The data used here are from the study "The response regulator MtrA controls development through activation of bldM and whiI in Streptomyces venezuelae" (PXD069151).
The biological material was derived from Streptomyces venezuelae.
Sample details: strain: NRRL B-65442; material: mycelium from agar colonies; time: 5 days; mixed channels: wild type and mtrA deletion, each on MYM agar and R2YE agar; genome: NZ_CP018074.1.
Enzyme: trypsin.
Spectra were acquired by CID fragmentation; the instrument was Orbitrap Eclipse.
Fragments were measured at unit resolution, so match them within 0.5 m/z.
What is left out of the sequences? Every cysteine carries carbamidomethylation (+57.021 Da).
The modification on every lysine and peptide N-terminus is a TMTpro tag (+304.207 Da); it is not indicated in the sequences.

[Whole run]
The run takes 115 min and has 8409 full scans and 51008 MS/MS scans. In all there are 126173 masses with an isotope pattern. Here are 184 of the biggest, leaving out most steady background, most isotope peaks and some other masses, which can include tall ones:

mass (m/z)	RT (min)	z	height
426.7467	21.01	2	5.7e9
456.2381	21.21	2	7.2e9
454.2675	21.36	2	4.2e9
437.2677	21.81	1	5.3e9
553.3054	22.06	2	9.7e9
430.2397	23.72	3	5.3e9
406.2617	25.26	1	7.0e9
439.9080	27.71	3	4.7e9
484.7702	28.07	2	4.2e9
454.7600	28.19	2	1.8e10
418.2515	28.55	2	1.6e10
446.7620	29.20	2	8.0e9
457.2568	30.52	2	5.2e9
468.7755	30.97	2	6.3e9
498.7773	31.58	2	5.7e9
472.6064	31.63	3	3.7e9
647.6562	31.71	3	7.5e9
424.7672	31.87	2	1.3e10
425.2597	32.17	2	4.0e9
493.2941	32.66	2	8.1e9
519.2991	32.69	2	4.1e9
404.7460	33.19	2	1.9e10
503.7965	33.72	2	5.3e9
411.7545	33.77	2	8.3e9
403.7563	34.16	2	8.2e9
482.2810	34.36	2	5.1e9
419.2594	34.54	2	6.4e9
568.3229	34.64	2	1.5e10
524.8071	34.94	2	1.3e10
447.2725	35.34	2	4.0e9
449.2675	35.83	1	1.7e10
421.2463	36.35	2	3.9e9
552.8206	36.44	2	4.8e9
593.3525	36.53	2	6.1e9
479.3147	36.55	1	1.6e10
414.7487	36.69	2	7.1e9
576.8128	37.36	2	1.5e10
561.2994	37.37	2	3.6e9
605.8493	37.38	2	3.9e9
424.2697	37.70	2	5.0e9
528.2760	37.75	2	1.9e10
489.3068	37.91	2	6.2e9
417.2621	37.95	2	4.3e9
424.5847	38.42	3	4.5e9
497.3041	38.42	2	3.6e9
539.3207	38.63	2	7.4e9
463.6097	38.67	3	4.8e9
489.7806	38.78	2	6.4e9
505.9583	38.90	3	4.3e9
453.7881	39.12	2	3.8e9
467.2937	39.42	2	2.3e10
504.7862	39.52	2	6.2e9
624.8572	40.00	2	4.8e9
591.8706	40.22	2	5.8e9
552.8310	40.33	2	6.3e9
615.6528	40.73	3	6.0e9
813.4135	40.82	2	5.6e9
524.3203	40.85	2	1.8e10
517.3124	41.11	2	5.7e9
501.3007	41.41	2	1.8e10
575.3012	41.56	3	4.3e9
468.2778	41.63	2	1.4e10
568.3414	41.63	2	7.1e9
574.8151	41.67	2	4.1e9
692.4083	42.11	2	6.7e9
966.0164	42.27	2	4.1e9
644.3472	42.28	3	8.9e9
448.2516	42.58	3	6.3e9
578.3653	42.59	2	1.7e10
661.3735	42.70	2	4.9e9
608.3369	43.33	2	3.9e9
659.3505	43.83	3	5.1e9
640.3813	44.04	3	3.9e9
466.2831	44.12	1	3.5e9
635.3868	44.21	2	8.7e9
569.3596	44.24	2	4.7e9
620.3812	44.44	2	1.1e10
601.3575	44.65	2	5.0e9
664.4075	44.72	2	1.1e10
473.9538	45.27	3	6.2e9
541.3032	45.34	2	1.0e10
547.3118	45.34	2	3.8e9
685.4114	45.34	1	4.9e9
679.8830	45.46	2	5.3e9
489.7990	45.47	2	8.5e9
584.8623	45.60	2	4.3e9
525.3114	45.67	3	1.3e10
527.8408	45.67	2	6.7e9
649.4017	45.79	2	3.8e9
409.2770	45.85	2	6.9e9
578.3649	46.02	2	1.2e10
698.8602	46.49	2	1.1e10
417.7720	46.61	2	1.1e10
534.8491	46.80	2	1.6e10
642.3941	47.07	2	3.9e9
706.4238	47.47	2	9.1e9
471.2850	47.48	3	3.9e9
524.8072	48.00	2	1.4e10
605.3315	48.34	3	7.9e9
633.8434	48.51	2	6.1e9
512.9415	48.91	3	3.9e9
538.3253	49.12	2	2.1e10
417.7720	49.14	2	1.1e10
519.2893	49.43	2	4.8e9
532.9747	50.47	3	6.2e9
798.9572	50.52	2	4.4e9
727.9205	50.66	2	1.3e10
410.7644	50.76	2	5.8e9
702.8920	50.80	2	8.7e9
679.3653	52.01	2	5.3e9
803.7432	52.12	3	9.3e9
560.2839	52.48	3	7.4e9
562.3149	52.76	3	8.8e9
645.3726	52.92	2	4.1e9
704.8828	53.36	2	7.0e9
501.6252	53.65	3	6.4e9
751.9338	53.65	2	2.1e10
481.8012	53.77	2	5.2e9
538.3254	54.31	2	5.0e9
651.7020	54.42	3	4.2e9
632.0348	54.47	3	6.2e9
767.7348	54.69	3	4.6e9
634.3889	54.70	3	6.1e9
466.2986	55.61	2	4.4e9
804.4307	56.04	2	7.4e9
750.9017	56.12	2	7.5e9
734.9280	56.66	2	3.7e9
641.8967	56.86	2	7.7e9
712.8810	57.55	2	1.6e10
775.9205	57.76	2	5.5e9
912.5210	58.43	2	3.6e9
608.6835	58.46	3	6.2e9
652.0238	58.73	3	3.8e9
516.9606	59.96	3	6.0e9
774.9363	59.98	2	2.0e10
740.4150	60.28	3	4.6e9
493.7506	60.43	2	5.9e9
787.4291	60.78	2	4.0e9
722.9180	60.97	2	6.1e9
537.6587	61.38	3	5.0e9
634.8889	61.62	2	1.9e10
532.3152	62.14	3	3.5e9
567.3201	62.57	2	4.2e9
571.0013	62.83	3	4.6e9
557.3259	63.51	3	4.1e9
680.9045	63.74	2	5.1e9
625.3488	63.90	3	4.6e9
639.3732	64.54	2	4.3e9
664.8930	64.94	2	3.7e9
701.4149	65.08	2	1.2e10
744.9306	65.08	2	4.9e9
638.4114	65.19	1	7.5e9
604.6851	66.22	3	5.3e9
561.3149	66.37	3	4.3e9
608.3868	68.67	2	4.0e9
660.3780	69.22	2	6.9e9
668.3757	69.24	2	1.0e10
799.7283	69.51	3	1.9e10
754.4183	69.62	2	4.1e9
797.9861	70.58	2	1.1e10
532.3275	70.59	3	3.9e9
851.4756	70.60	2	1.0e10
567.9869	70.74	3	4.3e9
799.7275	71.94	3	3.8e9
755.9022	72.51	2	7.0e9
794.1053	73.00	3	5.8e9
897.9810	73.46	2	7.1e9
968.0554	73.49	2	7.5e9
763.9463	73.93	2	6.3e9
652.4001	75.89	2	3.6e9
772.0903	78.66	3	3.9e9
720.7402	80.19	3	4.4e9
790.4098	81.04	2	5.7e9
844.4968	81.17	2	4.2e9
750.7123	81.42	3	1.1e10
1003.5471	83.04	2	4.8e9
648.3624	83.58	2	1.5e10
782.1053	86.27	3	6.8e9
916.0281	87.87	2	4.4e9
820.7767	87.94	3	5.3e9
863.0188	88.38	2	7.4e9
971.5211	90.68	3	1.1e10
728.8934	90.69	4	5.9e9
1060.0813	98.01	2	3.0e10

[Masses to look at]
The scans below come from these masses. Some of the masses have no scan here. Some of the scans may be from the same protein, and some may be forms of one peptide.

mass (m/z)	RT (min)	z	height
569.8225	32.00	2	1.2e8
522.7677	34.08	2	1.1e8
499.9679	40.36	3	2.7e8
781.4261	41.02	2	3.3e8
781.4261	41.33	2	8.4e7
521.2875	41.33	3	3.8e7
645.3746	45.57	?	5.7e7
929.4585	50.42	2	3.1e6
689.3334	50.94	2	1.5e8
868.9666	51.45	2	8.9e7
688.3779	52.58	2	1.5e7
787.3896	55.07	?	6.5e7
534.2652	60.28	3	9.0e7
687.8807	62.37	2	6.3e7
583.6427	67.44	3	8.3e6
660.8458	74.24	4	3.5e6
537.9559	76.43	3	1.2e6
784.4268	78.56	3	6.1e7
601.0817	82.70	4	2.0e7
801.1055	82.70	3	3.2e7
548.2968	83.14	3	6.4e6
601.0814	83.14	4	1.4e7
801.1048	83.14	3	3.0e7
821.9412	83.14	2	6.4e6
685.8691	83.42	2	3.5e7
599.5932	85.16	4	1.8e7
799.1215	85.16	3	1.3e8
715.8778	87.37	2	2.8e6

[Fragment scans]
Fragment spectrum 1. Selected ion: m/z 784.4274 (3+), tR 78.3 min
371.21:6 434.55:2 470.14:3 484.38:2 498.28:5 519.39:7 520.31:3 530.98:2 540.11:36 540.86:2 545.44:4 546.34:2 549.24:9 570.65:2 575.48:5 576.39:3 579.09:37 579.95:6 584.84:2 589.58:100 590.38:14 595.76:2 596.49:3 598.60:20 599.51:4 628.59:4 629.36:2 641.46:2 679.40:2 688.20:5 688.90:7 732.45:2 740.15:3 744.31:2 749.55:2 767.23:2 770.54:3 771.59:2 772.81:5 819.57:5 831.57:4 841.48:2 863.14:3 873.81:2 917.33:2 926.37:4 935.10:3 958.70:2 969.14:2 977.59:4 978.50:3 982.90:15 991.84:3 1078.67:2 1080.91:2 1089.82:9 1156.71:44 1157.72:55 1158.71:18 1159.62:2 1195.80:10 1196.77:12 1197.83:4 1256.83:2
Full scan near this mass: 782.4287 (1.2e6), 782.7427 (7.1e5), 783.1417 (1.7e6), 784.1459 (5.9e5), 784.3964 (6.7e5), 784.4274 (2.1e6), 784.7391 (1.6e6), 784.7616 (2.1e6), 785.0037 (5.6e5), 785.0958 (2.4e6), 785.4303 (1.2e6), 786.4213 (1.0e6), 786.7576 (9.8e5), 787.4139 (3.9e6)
Interpreted peaks: 545.44 = y4; 1156.71 = y9; 579.09 = y9(2+); 628.59 = y10(2+) +V; 917.33 = y17(2+); 519.39 = b2 +DV; 770.54 = b5 +PPG; 549.24 = b9(2+); 1195.80 = b10 +V; 598.60 = b10(2+); 740.15 = b12(2+) +PW; 977.59 = b8-18; 1078.67 = b9-18; 540.11 = b9-18(2+); 589.58 = b10-18(2+); 520.31 = b2 isotope; 546.34 = y4 isotope; 771.59 = b5 isotope; 978.50 = b8-18 isotope
Likeliest peptide: DVPPGPAGTVPWTVQEQLR (confidence 0.90)
Protein: Uncharacterized protein (DEJ46_32425, A0A5P2AYY1)

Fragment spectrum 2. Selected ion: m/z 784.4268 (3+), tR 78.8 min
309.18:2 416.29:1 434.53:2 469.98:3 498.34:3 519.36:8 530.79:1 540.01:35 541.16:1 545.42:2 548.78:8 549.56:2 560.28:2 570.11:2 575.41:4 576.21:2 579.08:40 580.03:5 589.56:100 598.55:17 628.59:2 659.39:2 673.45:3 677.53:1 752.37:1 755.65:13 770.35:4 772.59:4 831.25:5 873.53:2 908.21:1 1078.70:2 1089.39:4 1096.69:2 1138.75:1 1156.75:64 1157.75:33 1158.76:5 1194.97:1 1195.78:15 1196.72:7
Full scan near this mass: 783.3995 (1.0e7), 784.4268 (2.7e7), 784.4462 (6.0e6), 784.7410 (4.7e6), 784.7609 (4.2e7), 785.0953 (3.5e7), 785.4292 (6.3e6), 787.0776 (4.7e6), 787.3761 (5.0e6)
Same precursor as scan 1. Recurring here: scan 1's b2, b9(2+), b10, b10(2+), y4, y9 and y9(2+).
Interpreted peaks: 545.42 = y4; 673.45 = y5 +Q; 772.59 = y6 +V; 873.53 = y7 +T; 1156.75 = y9 +PW; 579.08 = y9(2+); 519.36 = b2 +DV; 469.98 = b7(2+); 498.34 = b8(2+) +G; 1096.69 = b9 +T; 548.78 = b9(2+); 1195.78 = b10 +V; 598.55 = b10(2+); 1089.39 = b18(2+); 1078.70 = b9-18; 540.01 = b9-18(2+); 589.56 = b10-18(2+); 831.25 = b14-18(2+); 1157.75 = y9 isotope; 1196.72 = b10 isotope
Likeliest peptide: DVPPGPAGTVPWTVQEQLR (confidence 0.99)
Protein: Uncharacterized protein (DEJ46_32425, A0A5P2AYY1)

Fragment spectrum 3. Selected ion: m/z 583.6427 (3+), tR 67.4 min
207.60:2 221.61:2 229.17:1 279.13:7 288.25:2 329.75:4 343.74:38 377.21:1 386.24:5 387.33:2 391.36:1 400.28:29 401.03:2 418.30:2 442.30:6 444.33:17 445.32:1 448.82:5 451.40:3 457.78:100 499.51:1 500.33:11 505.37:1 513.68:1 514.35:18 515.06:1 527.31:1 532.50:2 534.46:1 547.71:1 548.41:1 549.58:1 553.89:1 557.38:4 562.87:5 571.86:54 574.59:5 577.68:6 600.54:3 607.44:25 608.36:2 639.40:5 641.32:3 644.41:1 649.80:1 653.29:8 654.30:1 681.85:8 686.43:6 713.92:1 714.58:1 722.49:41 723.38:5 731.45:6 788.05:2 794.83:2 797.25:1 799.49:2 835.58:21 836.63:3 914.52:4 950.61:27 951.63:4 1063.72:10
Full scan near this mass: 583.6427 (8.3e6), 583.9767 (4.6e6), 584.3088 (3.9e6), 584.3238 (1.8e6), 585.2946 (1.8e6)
Interpreted peaks: 288.25 = y2 +LR; 444.33 = y4 +GV; 607.44 = y5 +Y; 722.49 = y6 +D; 835.58 = y7 +I; 950.61 = y8 +D; 1063.72 = y9 +L; 532.50 = y9(2+); 442.30 = b1 +H; 557.38 = b2 +D; 686.43 = b3 +E; 343.74 = b3(2+); 799.49 = b4 +L; 400.28 = b4(2+); 914.52 = b5 +D; 457.78 = b5(2+); 514.35 = b6(2+) +I; 571.86 = b7(2+) +D; 653.29 = b8(2+) +Y; 681.85 = b9(2+) +G; 731.45 = b10(2+) +V; 562.87 = b7-18(2+); 445.32 = y4 isotope; 608.36 = y5 isotope; 723.38 = y6 isotope; 836.63 = y7 isotope; 951.63 = y8 isotope
Likeliest peptide: HDELDIDYGVLR (confidence 0.99)
Protein: Peptidyl-tRNA hydrolase (pth, A0A5P2AXW7)

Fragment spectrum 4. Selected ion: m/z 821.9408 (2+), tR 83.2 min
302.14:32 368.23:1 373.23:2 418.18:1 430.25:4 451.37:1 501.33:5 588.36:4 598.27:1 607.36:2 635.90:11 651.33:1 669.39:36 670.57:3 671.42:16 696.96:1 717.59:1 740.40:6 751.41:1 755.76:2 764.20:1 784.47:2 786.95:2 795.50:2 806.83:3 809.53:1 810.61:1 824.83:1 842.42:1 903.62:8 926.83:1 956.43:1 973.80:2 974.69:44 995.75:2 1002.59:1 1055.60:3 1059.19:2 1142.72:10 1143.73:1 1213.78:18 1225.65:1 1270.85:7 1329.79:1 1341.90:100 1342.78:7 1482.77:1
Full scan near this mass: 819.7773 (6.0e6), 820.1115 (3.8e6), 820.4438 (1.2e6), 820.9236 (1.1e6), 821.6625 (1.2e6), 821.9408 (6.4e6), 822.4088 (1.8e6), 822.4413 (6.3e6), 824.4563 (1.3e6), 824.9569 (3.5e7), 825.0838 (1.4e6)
Interpreted peaks: 302.14 = y3 +PEG; 373.23 = y4 +A; 430.25 = y5 +G; 501.33 = y6 +A; 669.39 = y8 +PA; 740.40 = y9 +A; 1055.60 = y11 +EW; 588.36 = b3 +VAL; 903.62 = b5 +EW; 974.69 = b6 +A; 1142.72 = b8 +PA; 1213.78 = b9 +A; 1270.85 = b10 +G; 1341.90 = b11 +A; 670.57 = y8 isotope; 1143.73 = b8 isotope; 1342.78 = b11 isotope
Likeliest peptide: VALEWAPAAGAPEG (confidence 0.99)
Protein: Uncharacterized protein (DEJ46_32425, A0A5P2AYY1)

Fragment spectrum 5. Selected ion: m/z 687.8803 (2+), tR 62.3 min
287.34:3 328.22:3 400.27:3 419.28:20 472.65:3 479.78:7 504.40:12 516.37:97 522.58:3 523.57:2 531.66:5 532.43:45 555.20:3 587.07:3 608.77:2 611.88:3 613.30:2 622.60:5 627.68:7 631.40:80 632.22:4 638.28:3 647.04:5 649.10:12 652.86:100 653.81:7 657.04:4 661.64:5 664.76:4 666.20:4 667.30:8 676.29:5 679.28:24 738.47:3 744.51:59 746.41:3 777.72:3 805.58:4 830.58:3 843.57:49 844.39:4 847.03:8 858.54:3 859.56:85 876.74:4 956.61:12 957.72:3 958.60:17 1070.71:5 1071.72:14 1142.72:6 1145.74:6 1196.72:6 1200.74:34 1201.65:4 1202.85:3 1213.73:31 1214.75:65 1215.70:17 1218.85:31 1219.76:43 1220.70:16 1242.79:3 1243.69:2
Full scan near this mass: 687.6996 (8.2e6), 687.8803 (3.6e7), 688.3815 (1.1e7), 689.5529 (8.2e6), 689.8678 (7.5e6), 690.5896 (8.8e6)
Interpreted peaks: 516.37 = y4; 631.40 = y5 +D; 746.41 = y6 +D; 843.57 = y7 +P; 956.61 = y8 +I; 419.28 = b1 +N; 532.43 = b2 +I; 744.51 = b4 +PD; 859.56 = b5 +D; 958.60 = b6 +V; 1071.72 = b7 +L; 1200.74 = b8 +E; 400.27 = y3-17; 504.40 = a2; 679.28 = parent-18(2+); 632.22 = y5 isotope; 844.39 = y7 isotope; 957.72 = y8 isotope; 1201.65 = b8 isotope
Likeliest peptide: NIPDDVLER (confidence 0.99)
Protein: Membrane dipeptidase (DEJ46_24350, A0A5P2AUA0)

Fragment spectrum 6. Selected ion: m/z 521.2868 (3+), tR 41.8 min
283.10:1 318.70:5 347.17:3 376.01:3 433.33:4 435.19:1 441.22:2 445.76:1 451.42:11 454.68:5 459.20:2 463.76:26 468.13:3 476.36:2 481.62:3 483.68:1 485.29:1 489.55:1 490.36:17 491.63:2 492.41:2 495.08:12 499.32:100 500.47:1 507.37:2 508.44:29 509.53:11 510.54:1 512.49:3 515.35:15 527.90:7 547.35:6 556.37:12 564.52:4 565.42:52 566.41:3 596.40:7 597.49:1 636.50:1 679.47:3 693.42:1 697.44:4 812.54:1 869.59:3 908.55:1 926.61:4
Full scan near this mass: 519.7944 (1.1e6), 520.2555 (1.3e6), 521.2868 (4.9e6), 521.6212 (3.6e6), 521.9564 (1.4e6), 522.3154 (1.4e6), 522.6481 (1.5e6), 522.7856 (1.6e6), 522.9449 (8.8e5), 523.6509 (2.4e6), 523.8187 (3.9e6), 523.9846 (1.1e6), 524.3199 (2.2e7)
Interpreted peaks: 451.42 = y1 +K; 508.44 = y2 +G; 565.42 = y3 +G; 376.01 = y6(2+) +GGA; 596.40 = b2 +YQ; 697.44 = b3 +T; 869.59 = b5 +DG; 926.61 = b6 +G; 463.76 = b6(2+); 499.32 = b7(2+) +A; 527.90 = b8(2+) +G; 556.37 = b9(2+) +G; 679.47 = b3-18; 490.36 = y2-18 or b7-18(2+); 515.35 = parent-18(3+); 509.53 = y2 isotope; 566.41 = y3 isotope; 597.49 = b2 isotope
Likeliest peptide: YQTDGGAGGK (confidence 0.99)
Protein: Protease (DEJ46_24990, A0A5P2AUL4)

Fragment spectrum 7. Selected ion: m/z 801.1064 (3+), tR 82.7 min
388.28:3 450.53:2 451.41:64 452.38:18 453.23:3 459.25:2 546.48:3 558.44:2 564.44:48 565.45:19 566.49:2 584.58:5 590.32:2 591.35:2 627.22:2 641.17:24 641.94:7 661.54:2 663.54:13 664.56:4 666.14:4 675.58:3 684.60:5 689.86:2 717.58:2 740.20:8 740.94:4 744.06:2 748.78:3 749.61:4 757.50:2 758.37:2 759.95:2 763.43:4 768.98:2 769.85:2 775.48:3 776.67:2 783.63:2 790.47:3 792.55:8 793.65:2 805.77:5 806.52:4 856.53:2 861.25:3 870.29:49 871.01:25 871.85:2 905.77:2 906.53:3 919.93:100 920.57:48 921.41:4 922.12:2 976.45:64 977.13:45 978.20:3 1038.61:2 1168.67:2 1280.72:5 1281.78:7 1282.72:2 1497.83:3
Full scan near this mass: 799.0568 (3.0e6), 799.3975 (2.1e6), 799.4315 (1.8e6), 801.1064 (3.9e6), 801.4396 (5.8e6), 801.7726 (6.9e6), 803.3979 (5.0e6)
Interpreted peaks: 451.41 = y1 +K; 564.44 = y2 +L; 663.54 = y3 +V; 792.55 = y4 +E; 905.77 = y5 +L; 871.01 = y12(2+); 906.53 = y13(2+) +A; 590.32 = b3 +EGV; 790.47 = b5 +AE; 1038.61 = b7 +TM[+15.9949]; 584.58 = b8(2+) +E; 1280.72 = b9 +I; 641.17 = b9(2+); 684.60 = b10(2+) +S; 870.29 = b13(2+) +ELE; 919.93 = b14(2+) +V; 976.45 = b15(2+) +L; 546.48 = y2-18; 775.48 = y4-17; 675.58 = b10-18(2+); 740.20 = b11-18(2+); 452.38 = y1 isotope; 565.45 = y2 isotope; 664.56 = y3 isotope; 776.67 = y4-17 isotope; 793.65 = y4 isotope
Likeliest peptide: EGVAETM[+15.9949]EISELEVLK (confidence 0.99)
Protein: Large-conductance mechanosensitive channel (mscL, A0A5P2AVN6)

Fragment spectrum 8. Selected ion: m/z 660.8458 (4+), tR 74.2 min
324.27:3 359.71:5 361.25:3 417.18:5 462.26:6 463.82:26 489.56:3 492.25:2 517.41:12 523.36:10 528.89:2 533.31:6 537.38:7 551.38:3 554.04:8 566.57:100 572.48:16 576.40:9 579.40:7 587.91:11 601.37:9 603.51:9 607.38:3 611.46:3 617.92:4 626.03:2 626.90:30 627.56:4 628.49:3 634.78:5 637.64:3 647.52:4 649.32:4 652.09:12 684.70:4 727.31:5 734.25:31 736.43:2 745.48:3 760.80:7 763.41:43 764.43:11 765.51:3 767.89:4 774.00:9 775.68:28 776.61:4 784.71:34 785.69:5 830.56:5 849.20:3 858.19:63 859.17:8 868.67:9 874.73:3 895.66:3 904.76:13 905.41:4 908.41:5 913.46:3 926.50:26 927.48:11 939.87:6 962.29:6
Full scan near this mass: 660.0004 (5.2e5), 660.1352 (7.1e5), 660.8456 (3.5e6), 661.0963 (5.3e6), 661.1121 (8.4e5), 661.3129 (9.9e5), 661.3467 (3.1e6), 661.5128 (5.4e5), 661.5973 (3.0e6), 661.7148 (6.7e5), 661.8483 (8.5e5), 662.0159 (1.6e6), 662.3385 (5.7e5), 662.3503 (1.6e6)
Interpreted peaks: 361.25 = y3 +GER; 462.26 = y4 +T; 533.31 = y5 +A; 763.41 = y7 +DD; 926.50 = y8 +Y; 463.82 = y8(2+); 587.91 = y10(2+) +TF; 904.76 = y16(2+); 603.51 = y16(3+); 576.40 = b3 +SAL; 647.52 = b4 +A; 734.25 = b12(2+); 784.71 = b13(2+) +T; 858.19 = b14(2+) +F; 908.41 = y8-18; 775.68 = b13-18(2+); 764.43 = y7 isotope; 927.48 = y8 isotope
Likeliest peptide: SALAADPARPLVTFYDDATGER (confidence 0.99)
Protein: TIGR03089 family protein (DEJ46_24410, A0A5P2AUA8)

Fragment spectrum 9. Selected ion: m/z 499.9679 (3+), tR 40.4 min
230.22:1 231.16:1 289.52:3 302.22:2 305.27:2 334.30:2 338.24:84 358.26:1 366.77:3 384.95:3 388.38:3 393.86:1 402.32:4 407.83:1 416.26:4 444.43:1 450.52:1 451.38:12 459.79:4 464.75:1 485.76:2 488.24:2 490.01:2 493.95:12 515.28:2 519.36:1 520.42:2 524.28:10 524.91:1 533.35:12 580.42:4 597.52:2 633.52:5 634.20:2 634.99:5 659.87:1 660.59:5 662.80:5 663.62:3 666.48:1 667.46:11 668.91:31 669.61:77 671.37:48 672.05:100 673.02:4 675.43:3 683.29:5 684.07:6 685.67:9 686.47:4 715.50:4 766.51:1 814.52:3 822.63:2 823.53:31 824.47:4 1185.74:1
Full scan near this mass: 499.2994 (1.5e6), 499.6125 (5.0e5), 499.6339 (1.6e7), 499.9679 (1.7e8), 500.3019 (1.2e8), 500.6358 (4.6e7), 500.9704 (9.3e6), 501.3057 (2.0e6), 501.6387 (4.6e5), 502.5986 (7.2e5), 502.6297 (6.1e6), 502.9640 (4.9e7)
Interpreted peaks: 451.38 = y1 +K; 580.42 = y2 +E; 667.46 = y3 +S; 766.51 = y4 +V; 823.53 = y5 +G; 675.43 = b3 +RVD; 338.24 = b3(2+); 366.77 = b4(2+) +G; 416.26 = b5(2+) +V; 459.79 = b6(2+) +S; 524.28 = b7(2+) +E; 715.50 = b4-17; 814.52 = b5-17; 493.95 = parent-18(3+); 824.47 = y5 isotope
Likeliest peptide: RVDGVSEK (confidence 0.99)
Protein: Transcriptional regulator (DEJ50_09555, A0A5P2D3Z0)

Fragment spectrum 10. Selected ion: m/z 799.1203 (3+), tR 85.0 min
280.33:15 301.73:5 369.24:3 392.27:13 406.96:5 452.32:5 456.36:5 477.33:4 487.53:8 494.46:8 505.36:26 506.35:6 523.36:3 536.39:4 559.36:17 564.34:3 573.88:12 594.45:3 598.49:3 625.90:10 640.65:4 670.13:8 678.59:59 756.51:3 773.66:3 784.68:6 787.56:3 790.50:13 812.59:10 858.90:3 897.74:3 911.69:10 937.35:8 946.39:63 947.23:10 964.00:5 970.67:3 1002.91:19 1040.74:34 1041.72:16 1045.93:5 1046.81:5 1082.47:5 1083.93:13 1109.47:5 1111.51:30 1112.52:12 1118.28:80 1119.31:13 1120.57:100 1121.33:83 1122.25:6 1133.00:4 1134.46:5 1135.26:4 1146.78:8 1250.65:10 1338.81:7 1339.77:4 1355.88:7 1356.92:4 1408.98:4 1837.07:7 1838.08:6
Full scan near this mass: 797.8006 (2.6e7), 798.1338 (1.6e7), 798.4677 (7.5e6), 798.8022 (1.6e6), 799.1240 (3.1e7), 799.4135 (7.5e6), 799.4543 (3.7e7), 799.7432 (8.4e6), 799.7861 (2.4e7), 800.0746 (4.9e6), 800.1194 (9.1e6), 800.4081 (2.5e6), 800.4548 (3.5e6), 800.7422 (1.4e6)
Interpreted peaks: 559.36 = y4; 280.33 = y4(2+); 494.46 = y8(2+); 594.45 = y10(2+) +AE; 1355.88 = y12 +PA; 678.59 = y12(2+); 897.74 = y16(2+); 946.39 = y17(2+) +P; 1002.91 = y18(2+) +L; 392.27 = b1 +S; 505.36 = b2 +L; 301.73 = b3(2+) +P; 812.59 = b5 +PL; 911.69 = b6 +V; 456.36 = b6(2+); 1040.74 = b7 +E; 640.65 = b10(2+) +PAA; 1408.98 = b11 +E; 1837.07 = b15; 1111.51 = b18(2+) +EVR; 756.51 = y6-17; 970.67 = y8-17; 1338.81 = y12-17; 670.13 = y12-17(2+); 477.33 = a2; 506.35 = b2 isotope; 1041.72 = b7 isotope; 1339.77 = y12-17 isotope; 1356.92 = y12 isotope; 1838.08 = b15 isotope
Likeliest peptide: SLPPLVEPAAELTVDEVRR (confidence 0.99)
Protein: Probable adenylyltransferase/sulfurtransferase MoeZ (DEJ46_13205, A0A5P2ANT1)

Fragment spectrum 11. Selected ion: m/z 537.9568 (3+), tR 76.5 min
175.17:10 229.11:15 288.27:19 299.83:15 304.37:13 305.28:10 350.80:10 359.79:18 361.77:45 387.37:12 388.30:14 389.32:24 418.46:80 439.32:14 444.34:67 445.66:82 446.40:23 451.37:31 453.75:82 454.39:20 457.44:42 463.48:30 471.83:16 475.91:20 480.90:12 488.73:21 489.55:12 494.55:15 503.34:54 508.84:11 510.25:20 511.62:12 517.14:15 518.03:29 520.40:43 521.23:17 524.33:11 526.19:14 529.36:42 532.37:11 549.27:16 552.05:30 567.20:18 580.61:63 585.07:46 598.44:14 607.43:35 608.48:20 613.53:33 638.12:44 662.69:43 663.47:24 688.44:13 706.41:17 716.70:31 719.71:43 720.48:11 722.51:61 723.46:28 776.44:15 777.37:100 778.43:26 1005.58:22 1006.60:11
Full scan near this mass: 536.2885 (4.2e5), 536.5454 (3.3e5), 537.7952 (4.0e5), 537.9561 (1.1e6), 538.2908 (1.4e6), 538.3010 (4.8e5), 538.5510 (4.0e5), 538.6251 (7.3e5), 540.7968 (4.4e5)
Relative to scan 3, the neutral mass is about 137.06 Da lighter. Shared peaks include scan 3's y2, y4, y5 and y6. Shifted by that mass, divided by the ion's charge: that scan's b3 to 549.27 (b2 here), b5 to 777.37 (b4 here), b6(2+) to 445.66 (b5(2+) here), b7(2+) to 503.34 (b6(2+) here), b8(2+) to 585.07 (b7(2+) here).
Interpreted peaks: 175.17 = y1 +R; 288.27 = y2 +L; 387.37 = y3 +V; 444.34 = y4 +G; 607.43 = y5 +Y; 304.37 = y5(2+); 722.51 = y6 +D; 361.77 = y6(2+); 418.46 = y7(2+) +I; 475.91 = y8(2+) +D; 549.27 = b2 +DE; 777.37 = b4 +LD; 445.66 = b5(2+) +I; 1005.58 = b6 +D; 503.34 = b6(2+); 585.07 = b7(2+) +Y; 613.53 = b8(2+) +G; 719.71 = b10(2+) +VL; 494.55 = b6-18(2+); 662.69 = b9(2+) or b3; 723.46 = y6 isotope; 778.43 = b4 isotope; 1006.60 = b6 isotope
Likeliest peptide: DELDIDYGVLR (confidence 0.99)
Protein: Peptidyl-tRNA hydrolase (pth, A0A5P2AXW7)

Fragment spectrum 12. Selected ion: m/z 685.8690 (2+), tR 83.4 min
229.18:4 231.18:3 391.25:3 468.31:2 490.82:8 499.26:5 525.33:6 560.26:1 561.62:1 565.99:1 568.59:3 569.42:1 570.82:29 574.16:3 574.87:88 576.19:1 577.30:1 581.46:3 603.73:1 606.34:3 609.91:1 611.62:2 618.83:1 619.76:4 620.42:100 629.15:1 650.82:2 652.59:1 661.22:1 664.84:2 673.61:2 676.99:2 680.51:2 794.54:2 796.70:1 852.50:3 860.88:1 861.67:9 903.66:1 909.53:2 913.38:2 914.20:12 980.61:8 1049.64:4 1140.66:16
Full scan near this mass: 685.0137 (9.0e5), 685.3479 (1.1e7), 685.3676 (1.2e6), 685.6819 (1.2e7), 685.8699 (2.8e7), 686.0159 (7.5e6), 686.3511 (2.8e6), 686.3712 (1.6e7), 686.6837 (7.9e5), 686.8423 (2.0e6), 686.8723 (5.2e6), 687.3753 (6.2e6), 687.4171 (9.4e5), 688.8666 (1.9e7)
Interpreted peaks: 231.18 = y2 +VL; 391.25 = y3 +C; 468.31 = b1 +Y; 581.46 = b2 +L; 680.51 = b3 +V; 794.54 = b4 +N; 909.53 = b5 +D; 980.61 = b6 +A; 1140.66 = b7 +C
Likeliest peptide: YLVNDACVL (confidence 0.90)
Protein: Probable adenylyltransferase/sulfurtransferase MoeZ (DEJ46_13205, A0A5P2ANT1)

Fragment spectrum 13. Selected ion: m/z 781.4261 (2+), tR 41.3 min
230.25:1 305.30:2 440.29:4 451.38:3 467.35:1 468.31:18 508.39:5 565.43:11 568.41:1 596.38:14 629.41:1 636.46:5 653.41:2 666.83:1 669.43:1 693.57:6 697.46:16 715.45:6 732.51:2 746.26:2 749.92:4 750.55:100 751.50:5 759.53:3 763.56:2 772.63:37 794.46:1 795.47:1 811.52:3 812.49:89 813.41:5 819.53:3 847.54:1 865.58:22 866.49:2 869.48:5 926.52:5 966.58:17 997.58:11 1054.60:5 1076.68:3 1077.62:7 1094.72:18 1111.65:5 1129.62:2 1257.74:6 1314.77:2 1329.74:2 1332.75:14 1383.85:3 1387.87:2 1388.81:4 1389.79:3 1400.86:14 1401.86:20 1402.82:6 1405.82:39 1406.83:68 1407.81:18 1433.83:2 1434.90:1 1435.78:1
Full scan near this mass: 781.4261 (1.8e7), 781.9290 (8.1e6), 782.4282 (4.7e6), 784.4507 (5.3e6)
Same neutral mass as scan 6, at another charge. Shared peaks include scan 6's b2, b3, b5, b6, y1, y2 and y3.
Interpreted peaks: 451.38 = y1 +K; 508.39 = y2 +G; 565.43 = y3 +G; 636.46 = y4 +A; 693.57 = y5 +G; 750.55 = y6 +G; 865.58 = y7 +D; 966.58 = y8 +T; 1094.72 = y9 +Q; 468.31 = b1 +Y; 596.38 = b2 +Q; 697.46 = b3 +T; 812.49 = b4 +D; 869.48 = b5 +G; 926.52 = b6 +G; 997.58 = b7 +A; 1054.60 = b8 +G; 1111.65 = b9 +G; 847.54 = y7-18; 1076.68 = y9-18; 1077.62 = y9-17; 794.46 = b4-18; 440.29 = a1; 568.41 = a2; 669.43 = a3; 772.63 = parent-18(2+); 751.50 = y6 isotope; 813.41 = b4 isotope; 866.49 = y7 isotope
Likeliest peptide: YQTDGGAGGK (confidence 0.99)
Protein: Protease (DEJ46_24990, A0A5P2AUL4)

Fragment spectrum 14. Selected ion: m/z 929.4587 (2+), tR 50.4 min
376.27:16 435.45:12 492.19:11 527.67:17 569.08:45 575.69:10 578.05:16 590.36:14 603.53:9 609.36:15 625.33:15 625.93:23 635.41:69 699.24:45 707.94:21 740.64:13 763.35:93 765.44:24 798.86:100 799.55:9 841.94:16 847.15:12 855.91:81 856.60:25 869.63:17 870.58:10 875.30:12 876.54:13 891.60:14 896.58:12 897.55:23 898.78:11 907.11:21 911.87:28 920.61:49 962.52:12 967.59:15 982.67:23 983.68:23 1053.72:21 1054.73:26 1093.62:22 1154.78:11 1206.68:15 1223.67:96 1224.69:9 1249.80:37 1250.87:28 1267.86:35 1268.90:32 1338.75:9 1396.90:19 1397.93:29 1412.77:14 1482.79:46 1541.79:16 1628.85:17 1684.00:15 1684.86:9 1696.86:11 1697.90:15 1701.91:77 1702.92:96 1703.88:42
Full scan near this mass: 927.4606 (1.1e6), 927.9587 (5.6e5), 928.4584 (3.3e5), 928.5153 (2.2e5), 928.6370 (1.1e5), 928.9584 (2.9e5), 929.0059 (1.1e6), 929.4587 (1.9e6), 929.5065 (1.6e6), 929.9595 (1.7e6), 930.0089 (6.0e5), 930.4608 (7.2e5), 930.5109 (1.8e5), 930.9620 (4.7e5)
Interpreted peaks: 609.36 = y5; 765.44 = y7 +GV; 896.58 = y8 +M; 967.59 = y9 +A; 1223.67 = y11 +QQ; 1338.75 = y12 +D; 1482.79 = y14 +GS; 376.27 = b1 +A; 635.41 = b4 +GSD; 763.35 = b5 +Q; 891.60 = b6 +Q; 962.52 = b7 +A; 1093.62 = b8 +M; 1249.80 = b10 +GV; 1412.77 = b11 +Y; 1541.79 = b12 +E; 1684.00 = b14 +AA; 1206.68 = y11-17; 603.53 = y11-18(2+); 920.61 = parent-18(2+); 1224.69 = y11 isotope; 1250.87 = b10 isotope; 1684.86 = b14 isotope
Likeliest peptide: AGSDQQAMGVYEAAR (confidence 0.99)
Protein: LacI family transcriptional regulator (DEJ46_35925, A0A5P2AZW9)

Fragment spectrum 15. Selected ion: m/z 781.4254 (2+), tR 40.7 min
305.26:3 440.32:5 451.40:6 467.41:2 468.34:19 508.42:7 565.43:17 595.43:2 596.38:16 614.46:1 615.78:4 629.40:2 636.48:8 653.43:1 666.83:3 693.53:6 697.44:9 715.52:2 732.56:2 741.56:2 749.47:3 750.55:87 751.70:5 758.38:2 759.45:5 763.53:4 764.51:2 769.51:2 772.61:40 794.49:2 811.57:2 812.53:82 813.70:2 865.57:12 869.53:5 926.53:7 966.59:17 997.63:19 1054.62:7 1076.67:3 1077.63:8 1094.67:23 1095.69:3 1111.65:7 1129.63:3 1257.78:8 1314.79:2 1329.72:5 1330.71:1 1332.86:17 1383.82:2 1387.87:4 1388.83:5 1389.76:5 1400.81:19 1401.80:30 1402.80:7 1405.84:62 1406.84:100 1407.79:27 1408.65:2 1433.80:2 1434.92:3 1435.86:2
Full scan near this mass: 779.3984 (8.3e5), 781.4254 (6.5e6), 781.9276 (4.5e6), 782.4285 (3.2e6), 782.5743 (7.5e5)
Same precursor as scan 13. The peaks in common include that scan's y2, y3, y4, y5, y6, y7, y8 and y9.
Interpreted peaks: 451.40 = y1 +K; 508.42 = y2 +G; 565.43 = y3 +G; 636.48 = y4 +A; 693.53 = y5 +G; 750.55 = y6 +G; 865.57 = y7 +D; 966.59 = y8 +T; 1094.67 = y9 +Q; 468.34 = b1 +Y; 596.38 = b2 +Q; 697.44 = b3 +T; 812.53 = b4 +D; 869.53 = b5 +G; 926.53 = b6 +G; 997.63 = b7 +A; 1054.62 = b8 +G; 1111.65 = b9 +G; 1076.67 = y9-18; 1077.63 = y9-17; 794.49 = b4-18; 440.32 = a1; 772.61 = parent-18(2+); 751.70 = y6 isotope; 813.70 = b4 isotope; 1095.69 = y9 isotope
Likeliest peptide: YQTDGGAGGK (confidence 0.99)
Protein: Protease (DEJ46_24990, A0A5P2AUL4)

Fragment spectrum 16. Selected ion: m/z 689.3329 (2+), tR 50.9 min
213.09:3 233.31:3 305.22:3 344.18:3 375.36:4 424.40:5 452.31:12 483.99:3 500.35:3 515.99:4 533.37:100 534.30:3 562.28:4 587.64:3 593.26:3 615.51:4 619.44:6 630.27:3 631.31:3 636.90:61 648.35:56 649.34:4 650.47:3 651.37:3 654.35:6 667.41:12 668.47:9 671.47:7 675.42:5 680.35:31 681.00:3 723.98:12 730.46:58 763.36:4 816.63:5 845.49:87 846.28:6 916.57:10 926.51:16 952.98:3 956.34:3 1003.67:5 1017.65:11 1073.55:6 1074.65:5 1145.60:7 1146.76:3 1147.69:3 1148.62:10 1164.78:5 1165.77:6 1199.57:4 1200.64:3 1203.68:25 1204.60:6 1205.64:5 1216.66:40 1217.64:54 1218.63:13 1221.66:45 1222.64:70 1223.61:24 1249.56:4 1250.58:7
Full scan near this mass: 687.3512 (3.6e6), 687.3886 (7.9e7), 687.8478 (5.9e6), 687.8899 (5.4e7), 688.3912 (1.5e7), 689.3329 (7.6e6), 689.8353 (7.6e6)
Against scan 8, the neutral mass is about 1262.70 Da lighter. Shared peaks include that scan's y5, y7 and y8.
Interpreted peaks: 533.37 = y5; 648.35 = y6 +D; 763.36 = y7 +D; 926.51 = y8 +Y; 452.31 = b1 +F; 615.51 = b2 +Y; 730.46 = b3 +D; 845.49 = b4 +D; 916.57 = b5 +A; 1017.65 = b6 +T; 1203.68 = b8 +GE; 344.18 = y3-17; 424.40 = a1; 680.35 = parent-18(2+); 534.30 = y5 isotope; 649.34 = y6 isotope; 1204.60 = b8 isotope
Likeliest peptide: FYDDATGER (confidence 0.99)
Protein: TIGR03089 family protein (DEJ46_24410, A0A5P2AUA8)

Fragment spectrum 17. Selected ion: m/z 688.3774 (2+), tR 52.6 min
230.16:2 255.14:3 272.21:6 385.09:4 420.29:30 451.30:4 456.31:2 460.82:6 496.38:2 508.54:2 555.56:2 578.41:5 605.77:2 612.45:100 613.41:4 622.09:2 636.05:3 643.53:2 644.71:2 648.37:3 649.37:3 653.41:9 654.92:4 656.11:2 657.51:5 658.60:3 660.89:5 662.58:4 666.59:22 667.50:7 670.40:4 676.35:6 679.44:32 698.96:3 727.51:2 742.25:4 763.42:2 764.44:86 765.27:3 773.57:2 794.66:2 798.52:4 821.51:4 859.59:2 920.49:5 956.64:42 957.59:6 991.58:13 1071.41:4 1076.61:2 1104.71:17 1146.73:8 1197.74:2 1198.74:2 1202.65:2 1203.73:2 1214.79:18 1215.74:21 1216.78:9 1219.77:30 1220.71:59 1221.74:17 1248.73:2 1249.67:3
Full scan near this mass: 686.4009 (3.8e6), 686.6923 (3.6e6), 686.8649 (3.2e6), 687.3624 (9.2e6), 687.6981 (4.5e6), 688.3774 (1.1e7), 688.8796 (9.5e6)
Interpreted peaks: 272.21 = y2 +PR; 456.31 = y4 +AL; 555.56 = y5 +V; 612.45 = y6 +G; 727.51 = y7 +D; 798.52 = y8 +A; 956.64 = y10 +GT; 420.29 = b1 +D; 578.41 = b3 +GT; 649.37 = b4 +A; 764.44 = b5 +D; 821.51 = b6 +G; 920.49 = b7 +V; 991.58 = b8 +A; 1104.71 = b9 +L; 255.14 = y2-17; 1076.61 = a9; 679.44 = parent-18(2+); 613.41 = y6 isotope; 765.27 = b5 isotope; 957.59 = y10 isotope
Likeliest peptide: DGTADGVALPR (confidence 0.99)
Protein: Protease (DEJ46_24990, A0A5P2AUL4)

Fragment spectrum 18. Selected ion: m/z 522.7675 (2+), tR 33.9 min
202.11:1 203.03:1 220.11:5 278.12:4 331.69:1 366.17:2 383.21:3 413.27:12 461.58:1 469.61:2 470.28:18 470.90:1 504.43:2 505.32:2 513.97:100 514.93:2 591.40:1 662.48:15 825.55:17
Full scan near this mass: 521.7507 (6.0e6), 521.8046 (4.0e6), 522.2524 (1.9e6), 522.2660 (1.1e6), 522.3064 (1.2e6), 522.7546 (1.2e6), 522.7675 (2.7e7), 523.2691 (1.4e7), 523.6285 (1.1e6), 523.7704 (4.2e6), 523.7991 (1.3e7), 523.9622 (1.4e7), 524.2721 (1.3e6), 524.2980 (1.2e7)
Interpreted peaks: 220.11 = y2 +NS; 383.21 = y3 +Y; 591.40 = b3 +AQS; 662.48 = b4 +A; 825.55 = b5 +Y; 366.17 = y3-17; 513.97 = parent-18(2+)
Likeliest peptide: AQSAYNS (confidence 0.98)
Protein: Peptidyl-tRNA hydrolase (pth, A0A5P2AXW7)

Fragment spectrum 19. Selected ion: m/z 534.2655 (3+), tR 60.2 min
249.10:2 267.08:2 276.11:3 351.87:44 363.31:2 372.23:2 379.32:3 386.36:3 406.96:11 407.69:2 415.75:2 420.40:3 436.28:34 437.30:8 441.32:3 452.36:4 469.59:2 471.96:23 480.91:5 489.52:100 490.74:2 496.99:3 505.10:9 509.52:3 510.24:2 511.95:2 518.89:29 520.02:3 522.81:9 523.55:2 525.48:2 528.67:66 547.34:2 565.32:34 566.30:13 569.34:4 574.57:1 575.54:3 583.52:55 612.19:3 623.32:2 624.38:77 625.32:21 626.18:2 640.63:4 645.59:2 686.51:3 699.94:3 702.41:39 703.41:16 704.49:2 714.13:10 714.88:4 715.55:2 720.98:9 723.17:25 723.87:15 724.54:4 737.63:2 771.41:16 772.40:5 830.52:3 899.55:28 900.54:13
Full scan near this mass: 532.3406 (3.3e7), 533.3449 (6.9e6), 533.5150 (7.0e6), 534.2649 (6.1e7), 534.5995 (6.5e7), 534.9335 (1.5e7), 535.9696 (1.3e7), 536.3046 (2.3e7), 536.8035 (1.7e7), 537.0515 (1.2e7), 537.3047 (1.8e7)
Interpreted peaks: 379.32 = y3 +GFR; 436.28 = y4 +G; 565.32 = y5 +E; 702.41 = y6 +H; 351.87 = y6(2+); 830.52 = y7 +Q; 489.52 = y8(2+) +F; 575.54 = y10(2+) +GD; 452.36 = b1 +F; 624.38 = b3 +GD; 771.41 = b4 +F; 899.55 = b5 +Q; 518.89 = b6(2+) +H; 583.52 = b7(2+) +E; 714.13 = b10(2+) +GGF; 406.96 = y7-18(2+); 441.32 = b5-18(2+); 528.67 = parent-18(3+); 437.30 = y4 isotope; 566.30 = y5 isotope; 625.32 = b3 isotope; 703.41 = y6 isotope; 772.40 = b4 isotope; 900.54 = b5 isotope
Likeliest peptide: FGDFQHEGGFR (confidence 0.99)
Protein: LacI family transcriptional regulator (DEJ46_35925, A0A5P2AZW9)

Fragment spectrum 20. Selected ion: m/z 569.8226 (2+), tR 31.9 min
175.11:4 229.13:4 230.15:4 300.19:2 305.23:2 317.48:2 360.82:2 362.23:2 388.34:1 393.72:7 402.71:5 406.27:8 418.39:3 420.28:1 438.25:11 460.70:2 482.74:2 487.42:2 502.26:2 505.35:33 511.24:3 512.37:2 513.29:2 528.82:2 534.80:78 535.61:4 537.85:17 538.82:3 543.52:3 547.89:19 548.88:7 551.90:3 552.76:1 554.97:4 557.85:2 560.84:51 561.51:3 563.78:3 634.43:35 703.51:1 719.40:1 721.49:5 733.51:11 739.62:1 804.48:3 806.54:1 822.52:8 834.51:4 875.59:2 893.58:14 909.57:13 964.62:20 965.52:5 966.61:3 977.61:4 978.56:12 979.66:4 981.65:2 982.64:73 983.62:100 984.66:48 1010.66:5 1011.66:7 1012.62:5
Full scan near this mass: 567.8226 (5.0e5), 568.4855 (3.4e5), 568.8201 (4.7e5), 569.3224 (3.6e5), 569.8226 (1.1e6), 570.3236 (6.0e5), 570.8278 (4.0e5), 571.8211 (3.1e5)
Interpreted peaks: 175.11 = y1 +R; 418.39 = y4 +TAA; 505.35 = y5 +S; 733.51 = y7 +VE; 406.27 = b1 +T; 721.49 = b4 +VES; 822.52 = b5 +T; 893.58 = b6 +A; 964.62 = b7 +A; 229.13 = y2-17; 703.51 = b4-18; 804.48 = b5-18; 875.59 = b6-18; 634.43 = y6 or b3; 560.84 = parent-18(2+); 965.52 = b7 isotope
Likeliest peptide: TVESTAAR (confidence 0.99)
Protein: Pyruvate dehydrogenase (Acetyl-transferring) E1 component subunit alpha (pdhA, A0A5P2DQX7)

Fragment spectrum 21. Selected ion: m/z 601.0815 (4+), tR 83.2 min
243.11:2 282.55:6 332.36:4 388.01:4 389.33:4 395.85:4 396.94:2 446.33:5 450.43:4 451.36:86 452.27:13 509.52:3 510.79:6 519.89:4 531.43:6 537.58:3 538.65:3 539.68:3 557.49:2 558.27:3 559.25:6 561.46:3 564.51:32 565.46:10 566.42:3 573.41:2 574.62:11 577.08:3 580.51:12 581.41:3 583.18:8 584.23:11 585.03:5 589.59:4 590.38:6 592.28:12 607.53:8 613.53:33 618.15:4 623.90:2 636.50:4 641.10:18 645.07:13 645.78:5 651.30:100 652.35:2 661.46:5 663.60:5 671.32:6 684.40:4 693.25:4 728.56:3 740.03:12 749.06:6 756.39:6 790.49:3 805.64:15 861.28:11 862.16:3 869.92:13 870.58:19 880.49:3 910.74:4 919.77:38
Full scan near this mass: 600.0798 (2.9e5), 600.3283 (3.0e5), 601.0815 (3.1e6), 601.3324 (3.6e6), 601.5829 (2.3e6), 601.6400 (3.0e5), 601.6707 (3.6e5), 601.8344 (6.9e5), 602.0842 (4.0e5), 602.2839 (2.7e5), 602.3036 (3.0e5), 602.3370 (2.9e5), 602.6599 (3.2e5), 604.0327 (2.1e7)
The same neutral mass as scan 7, in a different charge state. Shared peaks include that scan's b5, b8(2+), b9(2+), b13(2+), b14(2+), y1, y2 and y3.
Interpreted peaks: 451.36 = y1 +K; 564.51 = y2 +L; 663.60 = y3 +V; 590.38 = b3 +EGV; 661.46 = b4 +A; 790.49 = b5 +E; 584.23 = b8(2+) +TM[+15.9949]E; 641.10 = b9(2+) +I; 805.64 = b12(2+) +SEL; 869.92 = b13(2+) +E; 919.77 = b14(2+) +V; 740.03 = b11-18(2+); 452.27 = y1 isotope; 565.46 = y2 isotope
Likeliest peptide: EGVAETM[+15.9949]EISELEVLK (confidence 0.99)
Protein: Large-conductance mechanosensitive channel (mscL, A0A5P2AVN6)

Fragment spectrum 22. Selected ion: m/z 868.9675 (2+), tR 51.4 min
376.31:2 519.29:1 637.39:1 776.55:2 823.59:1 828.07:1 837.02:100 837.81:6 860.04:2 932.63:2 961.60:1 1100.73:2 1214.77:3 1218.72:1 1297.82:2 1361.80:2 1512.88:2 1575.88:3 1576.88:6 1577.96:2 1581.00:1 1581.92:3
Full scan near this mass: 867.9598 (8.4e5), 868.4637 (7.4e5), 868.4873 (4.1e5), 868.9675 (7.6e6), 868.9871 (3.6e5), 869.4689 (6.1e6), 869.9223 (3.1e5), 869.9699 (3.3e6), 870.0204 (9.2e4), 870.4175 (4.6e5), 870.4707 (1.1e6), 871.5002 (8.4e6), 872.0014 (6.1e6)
Interpreted peaks: 519.29 = y5; 776.55 = y8 +SAV; 932.63 = y10 +GV; 1100.73 = y12 +PA; 1214.77 = y14 +GG; 1361.80 = y15 +M[+15.9949]; 376.31 = b1 +A; 637.39 = b4 +M[+15.9949]GG; 961.60 = b8; 1218.72 = b11 +SAV; 860.04 = parent-18(2+)
Likeliest peptide: AM[+15.9949]GGPAGVSAVSVSAR (confidence 0.90)
Protein: Aspartate aminotransferase (DEJ49_07610, A0A5P2CHV1)

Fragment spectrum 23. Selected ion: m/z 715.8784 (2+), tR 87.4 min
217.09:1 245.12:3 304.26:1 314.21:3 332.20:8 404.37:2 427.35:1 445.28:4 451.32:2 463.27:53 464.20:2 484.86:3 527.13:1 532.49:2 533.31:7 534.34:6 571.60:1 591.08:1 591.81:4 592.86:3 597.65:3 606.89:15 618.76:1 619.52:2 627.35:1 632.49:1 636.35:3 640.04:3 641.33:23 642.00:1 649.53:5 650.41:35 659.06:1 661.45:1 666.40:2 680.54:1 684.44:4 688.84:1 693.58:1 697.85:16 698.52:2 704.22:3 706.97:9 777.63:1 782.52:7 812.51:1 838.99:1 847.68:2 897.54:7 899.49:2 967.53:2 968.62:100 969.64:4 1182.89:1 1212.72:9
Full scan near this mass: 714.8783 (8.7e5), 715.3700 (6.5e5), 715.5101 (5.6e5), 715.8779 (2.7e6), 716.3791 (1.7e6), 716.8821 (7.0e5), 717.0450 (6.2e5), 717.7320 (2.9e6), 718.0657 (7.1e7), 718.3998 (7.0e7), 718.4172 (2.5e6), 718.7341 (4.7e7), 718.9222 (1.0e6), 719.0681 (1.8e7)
Interpreted peaks: 463.27 = y4; 649.53 = y6 +DA; 782.52 = b4; 897.54 = b5 +D; 968.62 = b6 +A; 1212.72 = b8 +PF; 445.28 = y4-18; 706.97 = parent-18(2+); 464.20 = y4 isotope; 969.64 = b6 isotope
Likeliest peptide: VQSYDAPFSL (confidence 0.99)
Protein: Protease (DEJ46_24990, A0A5P2AUL4)

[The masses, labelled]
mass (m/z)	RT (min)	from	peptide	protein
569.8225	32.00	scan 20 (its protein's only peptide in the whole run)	TVESTAAR	pdhA (rests on one peptide)
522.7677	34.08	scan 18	AQSAYNS	pth
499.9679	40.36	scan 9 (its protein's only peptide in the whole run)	RVDGVSEK	Transcriptional regulator (A0A5P2D3Z0) (rests on one peptide)
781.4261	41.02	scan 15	YQTDGGAGGK	Protease (A0A5P2AUL4)
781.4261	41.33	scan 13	YQTDGGAGGK	Protease (A0A5P2AUL4)
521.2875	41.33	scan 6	YQTDGGAGGK	Protease (A0A5P2AUL4)
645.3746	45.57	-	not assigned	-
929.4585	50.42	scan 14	AGSDQQAMGVYEAAR	LacI family transcriptional regulator (A0A5P2AZW9)
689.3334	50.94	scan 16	FYDDATGER	TIGR03089 family protein (A0A5P2AUA8)
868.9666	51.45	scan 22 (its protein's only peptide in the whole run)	AM[+15.9949]GGPAGVSAVSVSAR	Aspartate aminotransferase (A0A5P2CHV1) (rests on one peptide)
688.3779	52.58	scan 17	DGTADGVALPR	Protease (A0A5P2AUL4)
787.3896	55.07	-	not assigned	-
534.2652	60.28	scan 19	FGDFQHEGGFR	LacI family transcriptional regulator (A0A5P2AZW9)
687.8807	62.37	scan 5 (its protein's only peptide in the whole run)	NIPDDVLER	Membrane dipeptidase (A0A5P2AUA0) (rests on one peptide)
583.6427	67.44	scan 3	HDELDIDYGVLR	pth
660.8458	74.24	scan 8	SALAADPARPLVTFYDDATGER	TIGR03089 family protein (A0A5P2AUA8)
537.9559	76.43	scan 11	DELDIDYGVLR	pth
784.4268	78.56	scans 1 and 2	DVPPGPAGTVPWTVQEQLR	Uncharacterized protein (A0A5P2AYY1)
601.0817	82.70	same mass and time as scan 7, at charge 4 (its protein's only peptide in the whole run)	EGVAETM[+15.9949]EISELEVLK	mscL (rests on one peptide)
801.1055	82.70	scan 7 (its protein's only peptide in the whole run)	EGVAETM[+15.9949]EISELEVLK	mscL (rests on one peptide)
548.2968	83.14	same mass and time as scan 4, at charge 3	VALEWAPAAGAPEG	Uncharacterized protein (A0A5P2AYY1)
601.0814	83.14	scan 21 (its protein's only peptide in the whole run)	EGVAETM[+15.9949]EISELEVLK	mscL (rests on one peptide)
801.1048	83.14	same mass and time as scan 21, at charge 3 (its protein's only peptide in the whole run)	EGVAETM[+15.9949]EISELEVLK	mscL (rests on one peptide)
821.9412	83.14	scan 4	VALEWAPAAGAPEG	Uncharacterized protein (A0A5P2AYY1)
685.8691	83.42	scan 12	YLVNDACVL	Probable adenylyltransferase/sulfurtransferase MoeZ (A0A5P2ANT1)
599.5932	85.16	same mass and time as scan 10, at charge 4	SLPPLVEPAAELTVDEVRR	Probable adenylyltransferase/sulfurtransferase MoeZ (A0A5P2ANT1)
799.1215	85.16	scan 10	SLPPLVEPAAELTVDEVRR	Probable adenylyltransferase/sulfurtransferase MoeZ (A0A5P2ANT1)
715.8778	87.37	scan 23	VQSYDAPFSL	Protease (A0A5P2AUL4)

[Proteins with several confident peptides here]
- Scans 1, 2 and 4: 2 peptides of Uncharacterized protein (DEJ46_32425, A0A5P2AYY1). These scans cover residues 156-174 and 288-301 of its 444 residues.
- Scans 3, 11 and 18: 3 peptides of Peptidyl-tRNA hydrolase (pth, A0A5P2AXW7). These scans cover residues 103-114 and 192-198 of its 198 residues.
- Scans 6, 13, 15, 17 and 23: 3 peptides of Protease (DEJ46_24990, A0A5P2AUL4). These scans cover residues 532-542, 578-587 and 720-729 of its 802 residues.
- Scans 8 and 16: 2 peptides of TIGR03089 family protein (DEJ46_24410, A0A5P2AUA8). These scans cover residues 14-35 of its 250 residues.
- Scans 10 and 12: 2 peptides of Probable adenylyltransferase/sulfurtransferase MoeZ (DEJ46_13205, A0A5P2ANT1). These scans cover residues 2-20 and 145-153 of its 392 residues.
- Scans 14 and 19: 2 peptides of LacI family transcriptional regulator (DEJ46_35925, A0A5P2AZW9). These scans cover residues 219-229 and 246-260 of its 340 residues.